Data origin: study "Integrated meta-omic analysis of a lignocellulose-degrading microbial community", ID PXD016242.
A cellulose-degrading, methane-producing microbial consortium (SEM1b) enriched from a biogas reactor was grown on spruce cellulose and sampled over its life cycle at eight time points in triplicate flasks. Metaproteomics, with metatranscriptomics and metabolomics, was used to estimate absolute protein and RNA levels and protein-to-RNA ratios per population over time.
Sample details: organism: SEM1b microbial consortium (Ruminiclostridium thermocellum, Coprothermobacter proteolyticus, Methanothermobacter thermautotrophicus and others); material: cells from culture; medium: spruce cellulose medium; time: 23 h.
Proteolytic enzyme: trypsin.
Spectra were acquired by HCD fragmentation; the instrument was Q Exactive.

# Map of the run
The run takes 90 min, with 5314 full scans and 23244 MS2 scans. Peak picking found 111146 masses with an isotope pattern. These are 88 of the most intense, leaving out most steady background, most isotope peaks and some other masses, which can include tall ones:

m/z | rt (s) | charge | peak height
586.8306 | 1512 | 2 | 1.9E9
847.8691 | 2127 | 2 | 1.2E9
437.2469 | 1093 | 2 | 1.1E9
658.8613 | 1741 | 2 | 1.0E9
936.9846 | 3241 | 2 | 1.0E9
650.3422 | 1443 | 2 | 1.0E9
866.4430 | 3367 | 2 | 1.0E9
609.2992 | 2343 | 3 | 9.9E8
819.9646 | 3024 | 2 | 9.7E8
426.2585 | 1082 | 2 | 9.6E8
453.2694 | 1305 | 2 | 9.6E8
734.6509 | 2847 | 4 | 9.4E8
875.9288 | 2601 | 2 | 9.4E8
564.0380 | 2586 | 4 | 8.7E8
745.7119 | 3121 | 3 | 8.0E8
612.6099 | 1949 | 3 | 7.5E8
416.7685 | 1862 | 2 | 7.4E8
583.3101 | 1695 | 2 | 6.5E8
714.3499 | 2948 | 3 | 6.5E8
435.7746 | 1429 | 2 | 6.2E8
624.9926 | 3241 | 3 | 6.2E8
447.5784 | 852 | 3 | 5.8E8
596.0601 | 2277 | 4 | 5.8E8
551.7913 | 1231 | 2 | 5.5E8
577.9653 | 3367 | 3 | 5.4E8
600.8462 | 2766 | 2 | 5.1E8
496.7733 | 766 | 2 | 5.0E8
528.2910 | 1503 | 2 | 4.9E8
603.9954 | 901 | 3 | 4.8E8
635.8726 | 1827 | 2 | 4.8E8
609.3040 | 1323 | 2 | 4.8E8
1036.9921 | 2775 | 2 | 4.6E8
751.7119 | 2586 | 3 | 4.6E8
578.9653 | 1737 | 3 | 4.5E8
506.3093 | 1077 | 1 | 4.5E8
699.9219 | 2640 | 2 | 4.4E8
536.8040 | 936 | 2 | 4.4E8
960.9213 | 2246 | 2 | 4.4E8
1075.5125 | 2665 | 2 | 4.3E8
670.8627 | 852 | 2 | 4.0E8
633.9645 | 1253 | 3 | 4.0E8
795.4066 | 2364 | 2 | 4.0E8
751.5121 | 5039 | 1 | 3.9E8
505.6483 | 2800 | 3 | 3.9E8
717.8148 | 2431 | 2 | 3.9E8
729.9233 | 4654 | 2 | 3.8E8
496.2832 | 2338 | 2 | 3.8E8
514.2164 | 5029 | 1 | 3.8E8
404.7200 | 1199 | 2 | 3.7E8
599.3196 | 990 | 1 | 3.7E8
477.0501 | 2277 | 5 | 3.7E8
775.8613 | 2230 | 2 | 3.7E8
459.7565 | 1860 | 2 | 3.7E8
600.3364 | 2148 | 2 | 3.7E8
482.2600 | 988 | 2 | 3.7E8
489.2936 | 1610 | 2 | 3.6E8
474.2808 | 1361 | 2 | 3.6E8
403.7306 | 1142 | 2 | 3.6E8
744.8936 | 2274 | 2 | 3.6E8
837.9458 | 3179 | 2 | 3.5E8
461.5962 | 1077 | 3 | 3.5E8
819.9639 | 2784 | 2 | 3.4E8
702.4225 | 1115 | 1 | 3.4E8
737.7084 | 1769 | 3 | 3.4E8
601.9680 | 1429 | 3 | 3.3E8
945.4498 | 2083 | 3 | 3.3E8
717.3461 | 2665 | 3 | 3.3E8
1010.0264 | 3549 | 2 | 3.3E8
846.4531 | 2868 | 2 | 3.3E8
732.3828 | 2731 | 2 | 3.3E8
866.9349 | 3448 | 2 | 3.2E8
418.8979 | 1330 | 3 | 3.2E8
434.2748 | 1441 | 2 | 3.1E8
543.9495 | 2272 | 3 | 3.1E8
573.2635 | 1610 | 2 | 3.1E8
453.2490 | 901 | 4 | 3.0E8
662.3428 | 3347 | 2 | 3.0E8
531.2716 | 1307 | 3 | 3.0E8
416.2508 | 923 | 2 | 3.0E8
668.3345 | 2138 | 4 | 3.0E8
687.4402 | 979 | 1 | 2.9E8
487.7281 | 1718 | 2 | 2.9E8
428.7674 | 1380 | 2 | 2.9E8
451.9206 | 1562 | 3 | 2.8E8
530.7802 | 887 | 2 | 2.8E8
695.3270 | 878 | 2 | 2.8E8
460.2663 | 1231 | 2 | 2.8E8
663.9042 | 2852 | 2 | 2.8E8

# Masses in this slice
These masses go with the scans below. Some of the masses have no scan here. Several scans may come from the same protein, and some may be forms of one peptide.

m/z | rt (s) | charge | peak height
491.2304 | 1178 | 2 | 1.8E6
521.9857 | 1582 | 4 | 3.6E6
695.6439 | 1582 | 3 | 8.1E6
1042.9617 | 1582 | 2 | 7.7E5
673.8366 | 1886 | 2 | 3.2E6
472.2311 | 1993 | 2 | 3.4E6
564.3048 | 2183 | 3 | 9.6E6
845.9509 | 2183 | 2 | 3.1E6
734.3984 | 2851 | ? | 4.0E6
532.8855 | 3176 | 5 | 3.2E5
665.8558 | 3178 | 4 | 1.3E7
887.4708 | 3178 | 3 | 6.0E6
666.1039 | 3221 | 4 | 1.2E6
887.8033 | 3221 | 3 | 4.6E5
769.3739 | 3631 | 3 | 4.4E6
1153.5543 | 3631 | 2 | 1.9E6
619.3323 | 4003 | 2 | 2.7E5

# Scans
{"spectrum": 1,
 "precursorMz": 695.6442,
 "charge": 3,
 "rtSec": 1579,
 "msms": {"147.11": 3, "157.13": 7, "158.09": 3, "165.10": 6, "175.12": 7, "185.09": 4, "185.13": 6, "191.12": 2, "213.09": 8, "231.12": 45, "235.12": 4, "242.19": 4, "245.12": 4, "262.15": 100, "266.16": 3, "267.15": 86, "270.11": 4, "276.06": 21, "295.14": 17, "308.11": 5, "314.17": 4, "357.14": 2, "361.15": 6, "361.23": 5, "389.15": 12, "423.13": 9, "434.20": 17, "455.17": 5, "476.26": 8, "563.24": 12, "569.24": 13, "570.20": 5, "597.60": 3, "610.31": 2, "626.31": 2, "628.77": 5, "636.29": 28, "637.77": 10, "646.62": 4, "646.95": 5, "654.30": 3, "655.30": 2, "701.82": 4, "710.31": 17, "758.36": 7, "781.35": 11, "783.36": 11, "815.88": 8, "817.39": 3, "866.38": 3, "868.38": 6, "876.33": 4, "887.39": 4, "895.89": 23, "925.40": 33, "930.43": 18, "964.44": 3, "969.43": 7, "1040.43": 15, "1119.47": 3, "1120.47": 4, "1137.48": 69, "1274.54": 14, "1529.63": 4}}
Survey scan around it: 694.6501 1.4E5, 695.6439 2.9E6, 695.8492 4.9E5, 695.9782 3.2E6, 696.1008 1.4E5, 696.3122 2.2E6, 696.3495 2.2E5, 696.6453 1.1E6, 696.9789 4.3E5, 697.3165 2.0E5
Likeliest peptide: FFC[Carbamidomethyl]DIKHPDGSAFEGDSR, almost certain, 99%
Peak identities: 262.15 (y2), 267.15 (a2), 1137.48 (y11), 925.40 (y9), 895.89 (y16^2), 276.06 (internal-C[Carbamidomethyl]D), 930.43 (b7-H2O), 434.20 (y4), 710.31 (y6), 295.14 (b2), 1040.43 (y10), 1274.54 (y12), 569.24 (y11^2), 563.24 (y5), 389.15 (internal-C[Carbamidomethyl]DI), 781.35 (y7), 637.77 (y12^2), 423.13 (internal-FC[Carbamidomethyl]D), 815.88 (y15^2), 213.09 (internal-PD), 758.36 (y14^2), 175.12 (y1), 969.43 (y17^2), 868.38 (y8), 570.20 (b4), 628.77 (y12-H2O^2), 646.95 (y17^3+i), 308.11 (internal-FC[Carbamidomethyl]), 455.17 (b3), 235.12 (internal-HP), 242.19 (internal-IK), 245.12 (y2-NH3), 270.11 (internal-PDG), 1120.47 (y11-H2O+i), 887.39 (y16-NH3^2), 185.09 (internal-PD-CO), 701.82 (y13^2), 646.62 (y17^3), 1119.47 (y11-H2O), 597.60 (y16^3), 266.16 (internal-KH), 158.09 (y1-NH3), 357.14 (internal-PDGS)

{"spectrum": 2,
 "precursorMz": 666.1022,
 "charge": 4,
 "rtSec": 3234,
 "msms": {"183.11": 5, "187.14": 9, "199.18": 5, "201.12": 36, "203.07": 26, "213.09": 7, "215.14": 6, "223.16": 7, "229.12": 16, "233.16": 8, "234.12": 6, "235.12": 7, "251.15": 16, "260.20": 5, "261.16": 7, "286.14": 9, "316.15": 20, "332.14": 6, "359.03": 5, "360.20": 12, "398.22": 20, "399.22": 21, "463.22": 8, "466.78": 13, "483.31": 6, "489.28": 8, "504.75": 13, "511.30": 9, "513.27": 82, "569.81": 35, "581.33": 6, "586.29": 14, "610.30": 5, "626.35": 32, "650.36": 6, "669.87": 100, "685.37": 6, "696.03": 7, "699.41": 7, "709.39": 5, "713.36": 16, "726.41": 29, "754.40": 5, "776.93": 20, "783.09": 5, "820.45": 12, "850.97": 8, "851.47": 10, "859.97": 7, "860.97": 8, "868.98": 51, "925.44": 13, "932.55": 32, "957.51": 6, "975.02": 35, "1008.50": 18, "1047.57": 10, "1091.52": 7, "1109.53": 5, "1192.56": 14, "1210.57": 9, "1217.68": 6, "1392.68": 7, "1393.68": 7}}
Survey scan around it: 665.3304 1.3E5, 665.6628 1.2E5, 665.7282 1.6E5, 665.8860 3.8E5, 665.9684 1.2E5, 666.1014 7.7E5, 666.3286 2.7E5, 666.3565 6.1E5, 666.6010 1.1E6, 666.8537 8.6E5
Likeliest peptide: SDLFLHPDPSTLSILPWRPQ[Deamidated]QGR, highly likely, 90%
Peak identities: 669.87 (y11^2), 513.27 (y8^2), 868.98 (y15^2), 201.12 (internal-LS), 975.02 (y17^2), 569.81 (y9^2), 626.35 (y10^2), 726.41 (y12^2), 203.07 (b2), 399.22 (internal-PSTL), 398.22 (internal-FLH), 776.93 (y13^2), 316.15 (b3), 1008.50 (y8-NH3), 713.36 (b6), 251.15 (internal-LH), 229.12 (internal-DL), 586.29 (y5), 1192.56 (b11-H2O), 504.75 (y8-NH3^2), 925.44 (b8), 360.20 (y3), 820.45 (y14^2), 286.14 (internal-PST), 1210.57 (b11), 511.30 (internal-LFLH), 187.14 (internal-TL-CO), 233.16 (internal-LF-CO), 463.22 (b4), 696.03 (y18^3), 213.09 (internal-PD), 261.16 (internal-LF), 223.16 (internal-LH-CO), 1091.52 (b10-H2O), 235.12 (internal-HP), 1393.68 (b13-H2O+i), 1392.68 (b13-H2O), 859.97 (y15-H2O^2), 685.37 (a6), 215.14 (internal-TL), 1109.53 (b10), 183.11 (internal-LS-H2O)

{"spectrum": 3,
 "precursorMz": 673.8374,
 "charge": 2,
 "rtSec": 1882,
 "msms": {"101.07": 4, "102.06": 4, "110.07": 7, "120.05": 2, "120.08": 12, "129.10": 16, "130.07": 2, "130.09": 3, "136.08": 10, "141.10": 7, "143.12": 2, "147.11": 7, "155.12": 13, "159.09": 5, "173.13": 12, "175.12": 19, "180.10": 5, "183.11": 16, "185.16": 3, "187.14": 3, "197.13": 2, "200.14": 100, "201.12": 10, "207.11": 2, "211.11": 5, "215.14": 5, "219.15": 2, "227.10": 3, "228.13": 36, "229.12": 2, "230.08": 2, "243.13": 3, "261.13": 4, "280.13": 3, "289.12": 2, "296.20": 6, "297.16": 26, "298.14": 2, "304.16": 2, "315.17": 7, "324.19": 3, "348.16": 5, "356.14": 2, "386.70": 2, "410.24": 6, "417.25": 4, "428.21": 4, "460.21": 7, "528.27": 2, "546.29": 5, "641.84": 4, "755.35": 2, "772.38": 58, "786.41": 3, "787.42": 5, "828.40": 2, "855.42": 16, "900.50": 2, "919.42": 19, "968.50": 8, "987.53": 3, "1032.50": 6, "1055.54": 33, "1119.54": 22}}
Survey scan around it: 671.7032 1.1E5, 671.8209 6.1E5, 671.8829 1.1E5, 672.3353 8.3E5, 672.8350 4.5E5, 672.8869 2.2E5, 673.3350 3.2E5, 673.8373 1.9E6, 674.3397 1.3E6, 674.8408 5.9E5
Likeliest peptide: NISIM[Oxidation]PQ[Deamidated]ELER, almost certain, 98%
Peak identities: 200.14 (a2), 772.38 (y6), 228.13 (b2), 1055.54 (y9-CH4SO), 297.16 (b3-H2O), 1119.54 (y9), 919.42 (y7), 175.12 (y1), 855.42 (y7-CH4SO), 183.11 (internal-IS-H2O), 173.13 (internal-IS-CO), 201.12 (internal-IS), 968.50 (y8-CH4SO), 315.17 (b3), 460.21 (y7^2), 1032.50 (y8), 410.24 (b4-H2O), 348.16 (internal-SIM[Oxidation]), 211.11 (b2-NH3), 546.29 (y4), 215.14 (internal-EL-CO), 102.06 (immonium E), 261.13 (internal-IM[Oxidation]), 417.25 (y3), 641.84 (parent-CH4SO^2), 428.21 (y7-CH4SO^2), 243.13 (internal-EL), 227.10 (internal-PQ[Deamidated]), 356.14 (internal-PQ[Deamidated]E), 304.16 (y2), 386.70 (y6^2), 755.35 (y6-NH3), 528.27 (y4-H2O), 298.14 (b3-NH3)

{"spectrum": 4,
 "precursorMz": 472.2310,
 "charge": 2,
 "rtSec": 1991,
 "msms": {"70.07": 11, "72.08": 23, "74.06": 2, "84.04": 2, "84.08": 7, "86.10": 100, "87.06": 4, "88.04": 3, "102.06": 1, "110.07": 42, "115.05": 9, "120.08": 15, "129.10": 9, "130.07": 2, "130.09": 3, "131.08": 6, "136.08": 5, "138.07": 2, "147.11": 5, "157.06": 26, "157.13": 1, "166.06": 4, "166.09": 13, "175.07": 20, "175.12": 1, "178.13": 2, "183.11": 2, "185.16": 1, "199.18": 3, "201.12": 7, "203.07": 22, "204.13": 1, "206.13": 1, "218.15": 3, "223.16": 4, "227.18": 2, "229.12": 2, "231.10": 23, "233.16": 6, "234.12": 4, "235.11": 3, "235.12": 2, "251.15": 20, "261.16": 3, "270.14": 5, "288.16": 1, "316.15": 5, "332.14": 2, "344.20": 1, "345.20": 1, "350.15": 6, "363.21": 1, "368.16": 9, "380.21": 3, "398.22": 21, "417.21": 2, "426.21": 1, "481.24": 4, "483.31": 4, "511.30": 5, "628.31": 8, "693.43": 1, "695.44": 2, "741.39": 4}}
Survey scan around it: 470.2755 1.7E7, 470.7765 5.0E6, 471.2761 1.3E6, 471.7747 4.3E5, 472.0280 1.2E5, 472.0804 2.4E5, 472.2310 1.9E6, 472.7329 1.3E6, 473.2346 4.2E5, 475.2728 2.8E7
Likeliest peptide: SDLFLHPD, almost certain, 98%
Peak identities: 86.10 (immonium L/I), 110.07 (immonium H), 231.10 (y2), 203.07 (b2), 398.22 (internal-FLH), 175.07 (a2), 251.15 (internal-LH), 120.08 (immonium F), 70.07 (immonium P), 368.16 (y3), 628.31 (y5), 201.12 (internal-DL-CO), 233.16 (internal-LF-CO), 350.15 (y3-H2O), 511.30 (internal-LFLH), 316.15 (b3), 223.16 (internal-LH-CO), 481.24 (y4), 741.39 (y6), 261.16 (internal-LF), 88.04 (immonium D), 235.12 (internal-HP), 229.12 (internal-DL), 288.16 (a3)

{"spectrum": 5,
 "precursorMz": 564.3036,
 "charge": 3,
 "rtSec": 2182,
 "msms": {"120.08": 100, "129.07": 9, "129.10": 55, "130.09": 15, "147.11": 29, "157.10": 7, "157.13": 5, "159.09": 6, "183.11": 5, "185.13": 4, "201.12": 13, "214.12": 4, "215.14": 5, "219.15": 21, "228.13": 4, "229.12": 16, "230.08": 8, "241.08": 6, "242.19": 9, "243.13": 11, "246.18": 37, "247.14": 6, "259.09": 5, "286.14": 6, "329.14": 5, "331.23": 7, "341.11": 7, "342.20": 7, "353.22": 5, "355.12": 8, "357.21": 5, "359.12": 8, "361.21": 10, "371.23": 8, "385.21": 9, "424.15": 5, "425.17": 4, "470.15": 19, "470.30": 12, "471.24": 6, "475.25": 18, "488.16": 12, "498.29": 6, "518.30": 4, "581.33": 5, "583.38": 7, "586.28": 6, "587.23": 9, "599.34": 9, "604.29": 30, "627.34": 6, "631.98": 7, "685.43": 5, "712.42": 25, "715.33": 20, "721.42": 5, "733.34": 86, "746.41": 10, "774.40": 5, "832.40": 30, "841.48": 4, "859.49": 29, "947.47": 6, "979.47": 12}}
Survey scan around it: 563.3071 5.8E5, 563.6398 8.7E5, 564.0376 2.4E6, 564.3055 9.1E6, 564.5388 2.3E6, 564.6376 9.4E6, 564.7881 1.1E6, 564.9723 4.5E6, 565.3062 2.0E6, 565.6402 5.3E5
Likeliest peptide: IKEVLEFVEENDVK, almost certain, 99%
Peak identities: 120.08 (immonium F), 733.34 (y6), 129.10 (y1-H2O), 246.18 (y2), 832.40 (y7), 604.29 (y5), 147.11 (y1), 859.49 (b7), 712.42 (b6), 219.15 (internal-FV-CO), 715.33 (y6-H2O), 475.25 (y4), 229.12 (internal-EV), 130.09 (y1-NH3), 201.12 (internal-EV-CO), 470.30 (b4), 979.47 (y8), 488.16 (internal-EEND), 243.13 (internal-LE), 361.21 (y3), 242.19 (b2), 230.08 (internal-ND), 371.23 (b3), 359.12 (internal-END), 342.20 (internal-EVL), 583.38 (b5), 341.11 (internal-END-H2O), 247.14 (internal-FV), 471.24 (internal-EVLE), 586.28 (y5-H2O), 241.08 (internal-EE-H2O), 215.14 (internal-LE-CO), 259.09 (internal-EE), 329.14 (internal-NDV), 353.22 (b3-H2O), 357.21 (internal-KEV), 841.48 (b7-H2O)

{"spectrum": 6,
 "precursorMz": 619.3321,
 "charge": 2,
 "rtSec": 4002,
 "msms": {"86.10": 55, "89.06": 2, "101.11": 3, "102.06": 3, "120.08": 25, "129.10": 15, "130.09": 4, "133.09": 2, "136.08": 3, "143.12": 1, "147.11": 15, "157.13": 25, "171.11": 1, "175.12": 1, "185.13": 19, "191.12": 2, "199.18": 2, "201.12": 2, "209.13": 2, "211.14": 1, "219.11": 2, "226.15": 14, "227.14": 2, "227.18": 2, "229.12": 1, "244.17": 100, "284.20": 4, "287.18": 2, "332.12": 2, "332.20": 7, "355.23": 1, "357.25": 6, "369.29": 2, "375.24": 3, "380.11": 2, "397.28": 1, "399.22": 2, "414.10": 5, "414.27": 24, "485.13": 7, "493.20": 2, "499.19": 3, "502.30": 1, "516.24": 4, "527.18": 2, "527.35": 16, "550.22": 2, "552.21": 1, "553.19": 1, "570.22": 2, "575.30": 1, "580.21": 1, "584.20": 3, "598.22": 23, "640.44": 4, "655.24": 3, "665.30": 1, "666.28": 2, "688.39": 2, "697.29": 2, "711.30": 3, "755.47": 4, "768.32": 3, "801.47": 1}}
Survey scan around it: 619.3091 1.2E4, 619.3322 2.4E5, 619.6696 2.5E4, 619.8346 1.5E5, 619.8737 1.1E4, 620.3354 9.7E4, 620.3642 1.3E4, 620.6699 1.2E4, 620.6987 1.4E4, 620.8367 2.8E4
Likeliest peptide: LAFC[Trioxidation]DILGIPK, highly likely, 90%
Peak identities: 244.17 (y2), 86.10 (immonium L/I), 157.13 (a2), 120.08 (immonium F), 414.27 (y4), 598.22 (b5), 185.13 (b2), 527.35 (y5), 147.11 (y1), 129.10 (y1-H2O), 226.15 (y2-H2O), 485.13 (internal-AFC[Trioxidation]D), 332.20 (b3), 357.25 (y3), 414.10 (internal-FC[Trioxidation]D), 130.09 (y1-NH3), 640.44 (y6), 284.20 (internal-ILG), 755.47 (y7), 101.11 (immonium K), 711.30 (b6), 399.22 (internal-DILG), 227.18 (internal-IL), 380.11 (internal-C[Trioxidation]DI), 201.12 (internal-DI-CO), 191.12 (internal-AF-CO), 570.22 (a5), 493.20 (internal-C[Trioxidation]DIL), 527.18 (internal-FC[Trioxidation]DI), 199.18 (internal-IL-CO), 227.14 (y2-NH3), 219.11 (internal-AF), 211.14 (internal-IP), 143.12 (internal-LG-CO), 580.21 (b5-H2O), 229.12 (internal-DI), 397.28 (internal-ILGI), 171.11 (internal-LG)

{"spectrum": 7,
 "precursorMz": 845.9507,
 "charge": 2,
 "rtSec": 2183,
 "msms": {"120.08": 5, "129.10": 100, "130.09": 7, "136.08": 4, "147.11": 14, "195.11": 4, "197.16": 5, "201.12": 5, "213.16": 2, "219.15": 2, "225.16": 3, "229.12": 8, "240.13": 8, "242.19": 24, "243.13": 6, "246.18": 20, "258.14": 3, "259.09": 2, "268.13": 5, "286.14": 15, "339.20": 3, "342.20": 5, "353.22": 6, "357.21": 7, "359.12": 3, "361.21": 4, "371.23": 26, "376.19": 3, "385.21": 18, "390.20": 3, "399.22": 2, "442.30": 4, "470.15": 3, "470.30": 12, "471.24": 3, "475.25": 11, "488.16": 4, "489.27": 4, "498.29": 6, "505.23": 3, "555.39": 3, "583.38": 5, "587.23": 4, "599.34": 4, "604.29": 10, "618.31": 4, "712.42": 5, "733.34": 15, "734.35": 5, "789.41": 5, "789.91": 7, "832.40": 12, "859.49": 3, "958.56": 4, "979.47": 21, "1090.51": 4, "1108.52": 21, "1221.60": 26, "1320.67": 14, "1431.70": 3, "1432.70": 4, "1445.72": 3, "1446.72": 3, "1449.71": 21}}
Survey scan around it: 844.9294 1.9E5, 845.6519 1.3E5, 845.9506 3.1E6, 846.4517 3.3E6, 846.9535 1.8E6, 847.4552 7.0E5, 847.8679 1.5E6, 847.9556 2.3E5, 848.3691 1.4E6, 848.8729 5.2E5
The same neutral mass as scan 5, in a different charge state and at about the same time. Shared peaks include that scan's y1, y2, y3, y4, y5, y6, y7 and y8.
Likeliest peptide: IKEVLEFVEENDVK, almost certain, 99%
Peak identities: 129.10 (y1-H2O), 1221.60 (y10), 371.23 (b3), 242.19 (b2), 1449.71 (y12), 979.47 (y8), 1108.52 (y9), 246.18 (y2), 733.34 (y6), 147.11 (y1), 1320.67 (y11), 832.40 (y7), 470.30 (b4), 475.25 (y4), 604.29 (y5), 240.13 (internal-KE-H2O), 229.12 (internal-EV), 130.09 (y1-NH3), 357.21 (internal-KEV), 789.91 (y13^2+i), 353.22 (b3-H2O), 243.13 (internal-LE), 342.20 (internal-EVL), 583.38 (b5), 789.41 (y13^2), 712.42 (b6), 201.12 (internal-EV-CO), 120.08 (immonium F), 442.30 (a4), 1432.70 (y12-H2O+i), 488.16 (internal-EEND), 361.21 (y3), 958.56 (b8), 1090.51 (y9-H2O), 489.27 (internal-VLEF), 225.16 (b2-NH3), 1446.72 (b12+i), 1431.70 (y12-H2O), 390.20 (internal-LEF), 859.49 (b7), 359.12 (internal-END), 258.14 (internal-KE), 1445.72 (b12), 339.20 (internal-KEV-H2O), 555.39 (a5), 505.23 (internal-EFVE), 376.19 (internal-EFV), 471.24 (internal-EVLE), 259.09 (internal-EE), 213.16 (internal-VL)

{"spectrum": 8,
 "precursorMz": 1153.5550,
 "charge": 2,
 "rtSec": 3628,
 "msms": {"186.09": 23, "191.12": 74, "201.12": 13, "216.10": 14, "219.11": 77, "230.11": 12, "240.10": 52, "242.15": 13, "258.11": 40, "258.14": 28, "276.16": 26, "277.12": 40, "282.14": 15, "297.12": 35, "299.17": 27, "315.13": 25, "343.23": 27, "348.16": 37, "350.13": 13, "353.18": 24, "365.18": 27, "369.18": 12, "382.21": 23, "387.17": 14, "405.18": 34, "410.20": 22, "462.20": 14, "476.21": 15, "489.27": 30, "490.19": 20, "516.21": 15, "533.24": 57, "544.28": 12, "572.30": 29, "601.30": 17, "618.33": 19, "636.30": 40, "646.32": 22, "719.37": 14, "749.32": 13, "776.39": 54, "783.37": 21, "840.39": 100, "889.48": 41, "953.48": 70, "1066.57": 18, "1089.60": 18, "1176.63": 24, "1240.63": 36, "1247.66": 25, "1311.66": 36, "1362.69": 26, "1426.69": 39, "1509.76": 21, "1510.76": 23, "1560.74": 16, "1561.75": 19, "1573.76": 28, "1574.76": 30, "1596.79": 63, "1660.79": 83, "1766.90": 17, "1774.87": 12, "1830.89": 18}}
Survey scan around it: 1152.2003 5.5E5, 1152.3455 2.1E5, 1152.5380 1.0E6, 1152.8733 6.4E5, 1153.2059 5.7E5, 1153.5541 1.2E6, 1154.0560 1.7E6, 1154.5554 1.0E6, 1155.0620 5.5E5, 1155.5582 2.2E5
Likeliest peptide: AFEQGISFDASSILGFM[Oxidation]NVEK, almost certain, 99%
Peak identities: 840.39 (y7), 1660.79 (y15), 219.11 (b2), 191.12 (a2), 953.48 (y8), 1596.79 (y15-CH4SO), 533.24 (b5), 776.39 (y7-CH4SO), 240.10 (internal-EQ-H2O), 889.48 (y8-CH4SO), 636.30 (y5), 277.12 (internal-FE), 258.11 (internal-EQ), 1426.69 (y13), 348.16 (b3), 1311.66 (y12), 1240.63 (y11), 297.12 (internal-EQG-H2O), 405.18 (internal-FEQ), 489.27 (y4), 1574.76 (y14+i), 572.30 (y5-CH4SO), 258.14 (y2-H2O), 1573.76 (y14), 299.17 (internal-QGI), 1362.69 (y13-CH4SO), 276.16 (y2), 315.13 (internal-EQG), 1247.66 (y12-CH4SO), 1176.63 (y11-CH4SO), 186.09 (internal-QG), 1510.76 (y14-CH4SO+i), 646.32 (b6), 1509.76 (y14-CH4SO), 783.37 (y6), 490.19 (internal-M[Oxidation]NVE), 618.33 (a6), 1066.57 (y9), 1089.60 (y10-CH4SO), 1830.89 (y17), 1766.90 (y17-CH4SO), 476.21 (b4), 516.21 (b5-NH3), 387.17 (internal-FEQ-H2O), 719.37 (y6-CH4SO), 462.20 (internal-FEQG), 201.12 (internal-IS), 350.13 (internal-SFD), 230.11 (internal-EQ-CO)

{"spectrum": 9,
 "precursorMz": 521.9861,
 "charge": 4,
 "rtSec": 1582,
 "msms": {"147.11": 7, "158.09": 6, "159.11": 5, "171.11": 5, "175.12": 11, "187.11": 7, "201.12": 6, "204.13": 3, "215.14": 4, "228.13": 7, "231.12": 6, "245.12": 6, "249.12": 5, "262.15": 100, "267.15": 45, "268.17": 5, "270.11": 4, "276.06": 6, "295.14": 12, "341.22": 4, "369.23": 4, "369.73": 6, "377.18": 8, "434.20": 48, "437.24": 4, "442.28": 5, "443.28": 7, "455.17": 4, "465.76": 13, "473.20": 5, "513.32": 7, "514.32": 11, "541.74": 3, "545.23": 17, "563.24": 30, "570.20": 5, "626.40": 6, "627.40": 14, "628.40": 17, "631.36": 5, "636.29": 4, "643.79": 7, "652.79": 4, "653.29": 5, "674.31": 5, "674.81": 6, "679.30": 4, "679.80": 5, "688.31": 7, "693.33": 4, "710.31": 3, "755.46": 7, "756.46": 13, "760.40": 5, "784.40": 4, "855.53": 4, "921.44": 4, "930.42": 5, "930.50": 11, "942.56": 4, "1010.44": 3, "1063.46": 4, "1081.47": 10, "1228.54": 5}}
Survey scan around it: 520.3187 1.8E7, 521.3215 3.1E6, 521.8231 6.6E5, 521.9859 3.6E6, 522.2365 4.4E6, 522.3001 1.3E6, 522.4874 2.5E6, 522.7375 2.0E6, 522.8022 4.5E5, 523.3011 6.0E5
The same neutral mass as scan 1, in a different charge state and at about the same time. Shared peaks include scan 1's b2, b3, b4, y1, y2, y4, y5 and y6.
Likeliest peptide: FFC[Carbamidomethyl]DIKHPDGSAFEGDSR, almost certain, 99%
Peak identities: 262.15 (y2), 434.20 (y4), 267.15 (a2), 563.24 (y5), 545.23 (y5-H2O), 295.14 (b2), 175.12 (y1), 377.18 (y3), 643.79 (b11-H2O^2), 688.31 (b12^2), 245.12 (y2-NH3), 158.09 (y1-NH3), 276.06 (internal-C[Carbamidomethyl]D), 653.29 (b11^2+i), 570.20 (b4), 930.42 (b7-H2O), 679.80 (b12-H2O^2+i), 679.30 (b12-H2O^2), 455.17 (b3), 270.11 (internal-PDG), 652.79 (b11^2), 710.31 (y6)

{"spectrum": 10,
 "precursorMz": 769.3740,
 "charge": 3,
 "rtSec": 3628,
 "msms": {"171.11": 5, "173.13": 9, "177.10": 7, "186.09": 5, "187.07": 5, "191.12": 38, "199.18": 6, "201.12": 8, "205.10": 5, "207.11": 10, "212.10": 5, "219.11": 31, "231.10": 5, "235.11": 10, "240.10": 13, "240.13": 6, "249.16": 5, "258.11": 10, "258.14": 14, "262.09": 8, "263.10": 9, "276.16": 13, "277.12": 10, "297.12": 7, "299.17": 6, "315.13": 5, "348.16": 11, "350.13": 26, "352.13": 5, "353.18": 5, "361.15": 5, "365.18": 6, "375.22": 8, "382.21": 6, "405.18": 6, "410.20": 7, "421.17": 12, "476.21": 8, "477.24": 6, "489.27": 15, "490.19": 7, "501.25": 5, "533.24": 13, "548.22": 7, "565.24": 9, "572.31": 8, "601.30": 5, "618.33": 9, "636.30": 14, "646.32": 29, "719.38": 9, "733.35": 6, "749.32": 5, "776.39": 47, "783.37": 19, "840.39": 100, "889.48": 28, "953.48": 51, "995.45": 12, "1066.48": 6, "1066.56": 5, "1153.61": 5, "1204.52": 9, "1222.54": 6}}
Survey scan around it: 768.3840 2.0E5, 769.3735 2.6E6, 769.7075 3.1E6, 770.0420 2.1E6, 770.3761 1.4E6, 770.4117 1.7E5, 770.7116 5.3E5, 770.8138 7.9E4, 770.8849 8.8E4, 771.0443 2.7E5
The same neutral mass as scan 8, at another charge and at about the same time. The peaks in common include scan 8's b6, y2, y4, y5, y6, y7, y8 and y9.
Likeliest peptide: AFEQGISFDASSILGFM[Oxidation]NVEK, almost certain, 99%
Peak identities: 840.39 (y7), 953.48 (y8), 776.39 (y7-CH4SO), 191.12 (a2), 219.11 (b2), 646.32 (b6), 889.48 (y8-CH4SO), 350.13 (internal-SFD), 783.37 (y6), 489.27 (y4), 258.14 (y2-H2O), 636.30 (y5), 276.16 (y2), 533.24 (b5), 240.10 (internal-EQ-H2O), 421.17 (internal-SFDA), 995.45 (b9), 348.16 (b3), 277.12 (internal-FE), 207.11 (internal-SF-CO), 258.11 (internal-EQ), 235.11 (internal-SF), 173.13 (internal-IS-CO), 719.38 (y6-CH4SO), 618.33 (a6), 263.10 (internal-FD), 572.31 (y5-CH4SO), 476.21 (b4), 262.09 (internal-M[Oxidation]N), 375.22 (y3), 201.12 (internal-IS), 490.19 (internal-M[Oxidation]NVE), 297.12 (internal-EQG-H2O), 177.10 (internal-GF-CO), 405.18 (internal-FEQ), 299.17 (internal-QGI), 1066.48 (b10), 1222.54 (b12-H2O), 477.24 (y8^2), 733.35 (b7), 361.15 (internal-M[Oxidation]NV), 1066.56 (y9), 315.13 (internal-EQG), 186.09 (internal-QG), 187.07 (internal-DA), 171.11 (internal-GI), 205.10 (internal-GF), 352.13 (internal-GFM[Oxidation])

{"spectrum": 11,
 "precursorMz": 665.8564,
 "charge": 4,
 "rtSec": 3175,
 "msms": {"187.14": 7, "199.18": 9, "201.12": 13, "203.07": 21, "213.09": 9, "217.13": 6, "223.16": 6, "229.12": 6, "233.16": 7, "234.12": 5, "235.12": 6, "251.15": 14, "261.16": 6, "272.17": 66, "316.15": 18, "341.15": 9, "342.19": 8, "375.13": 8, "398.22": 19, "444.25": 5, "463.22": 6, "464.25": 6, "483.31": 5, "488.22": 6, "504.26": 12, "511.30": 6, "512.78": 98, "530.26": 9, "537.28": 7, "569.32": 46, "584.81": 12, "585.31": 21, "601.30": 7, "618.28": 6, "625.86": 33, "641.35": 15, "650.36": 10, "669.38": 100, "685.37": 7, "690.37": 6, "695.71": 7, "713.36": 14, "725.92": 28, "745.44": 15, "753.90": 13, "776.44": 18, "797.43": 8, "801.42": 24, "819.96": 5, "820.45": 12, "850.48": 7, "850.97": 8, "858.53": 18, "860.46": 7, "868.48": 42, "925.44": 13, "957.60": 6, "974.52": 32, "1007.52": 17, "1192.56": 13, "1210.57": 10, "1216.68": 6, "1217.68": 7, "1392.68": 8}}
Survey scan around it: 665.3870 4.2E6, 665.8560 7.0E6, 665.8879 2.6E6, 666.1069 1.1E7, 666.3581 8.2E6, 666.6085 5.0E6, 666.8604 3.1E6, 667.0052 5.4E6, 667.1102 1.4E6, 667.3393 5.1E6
Relative to scan 2, this peptide measures about 0.98 Da lighter. The peaks in common include that scan's b2, b3, b4, b6, b8 and b11. Moved by the same mass, divided by the ion's charge: that scan's y5 to 585.31, y8^2 to 512.78, y9^2 to 569.32, y10^2 to 625.86, y11^2 to 669.38.
Likeliest peptide: SDLFLHPDPSTLSILPWRPQQGR, almost certain, 99%
Peak identities: 669.38 (y11^2), 512.78 (y8^2), 569.32 (y9^2), 868.48 (y15^2), 625.86 (y10^2), 974.52 (y17^2), 725.92 (y12^2), 203.07 (b2), 585.31 (y5), 398.22 (internal-FLH), 316.15 (b3), 776.44 (y13^2), 1007.52 (y8-NH3), 713.36 (b6), 251.15 (internal-LH), 1192.56 (b11-H2O), 201.12 (internal-LS), 925.44 (b8), 504.26 (y8-NH3^2), 1210.57 (b11), 213.09 (internal-PD), 1392.68 (b13-H2O), 342.19 (y8^3), 695.71 (y18^3), 233.16 (internal-LF-CO), 685.37 (a6), 511.30 (internal-LFLH), 464.25 (y7^2), 463.22 (b4), 235.12 (internal-HP), 223.16 (internal-LH-CO), 229.12 (internal-DL), 261.16 (internal-LF), 819.96 (y14^2)

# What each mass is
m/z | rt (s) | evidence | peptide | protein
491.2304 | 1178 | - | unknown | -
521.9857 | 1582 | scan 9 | FFC[Carbamidomethyl]DIKHPDGSAFEGDSR | Glutamine synthetase (A3DBW4)
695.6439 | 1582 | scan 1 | FFC[Carbamidomethyl]DIKHPDGSAFEGDSR | Glutamine synthetase (A3DBW4)
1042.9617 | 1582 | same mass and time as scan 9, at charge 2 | FFC[Carbamidomethyl]DIKHPDGSAFEGDSR | Glutamine synthetase (A3DBW4)
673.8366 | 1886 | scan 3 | NISIM[Oxidation]PQ[Deamidated]ELER | Glutamine synthetase (A3DBW4)
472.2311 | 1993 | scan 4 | SDLFLHPD | Glutamine synthetase (A3DBW4)
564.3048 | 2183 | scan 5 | IKEVLEFVEENDVK | Glutamine synthetase (A3DBW4)
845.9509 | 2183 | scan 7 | IKEVLEFVEENDVK | Glutamine synthetase (A3DBW4)
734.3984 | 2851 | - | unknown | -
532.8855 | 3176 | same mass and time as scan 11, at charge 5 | SDLFLHPDPSTLSILPWRPQQGR | Glutamine synthetase (A3DBW4)
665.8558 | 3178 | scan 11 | SDLFLHPDPSTLSILPWRPQQGR | Glutamine synthetase (A3DBW4)
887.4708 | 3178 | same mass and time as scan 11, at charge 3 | SDLFLHPDPSTLSILPWRPQQGR | Glutamine synthetase (A3DBW4)
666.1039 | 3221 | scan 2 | SDLFLHPDPSTLSILPWRPQ[Deamidated]QGR | Glutamine synthetase (A3DBW4)
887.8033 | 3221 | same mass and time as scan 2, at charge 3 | SDLFLHPDPSTLSILPWRPQ[Deamidated]QGR | Glutamine synthetase (A3DBW4)
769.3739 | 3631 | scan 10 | AFEQGISFDASSILGFM[Oxidation]NVEK | Glutamine synthetase (A3DBW4)
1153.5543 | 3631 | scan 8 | AFEQGISFDASSILGFM[Oxidation]NVEK | Glutamine synthetase (A3DBW4)
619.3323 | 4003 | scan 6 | LAFC[Trioxidation]DILGIPK | Glutamine synthetase (A3DBW4)

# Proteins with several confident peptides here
- Scans 1, 2, 3, 4, 5, 6, 7, 8, 9, 10 and 11: 7 peptides of Glutamine synthetase (Cthe_0202, A3DBW4, Acetivibrio thermocellus). These scans cover residues 7-20, 24-89 and 93-110 of its 440 residues.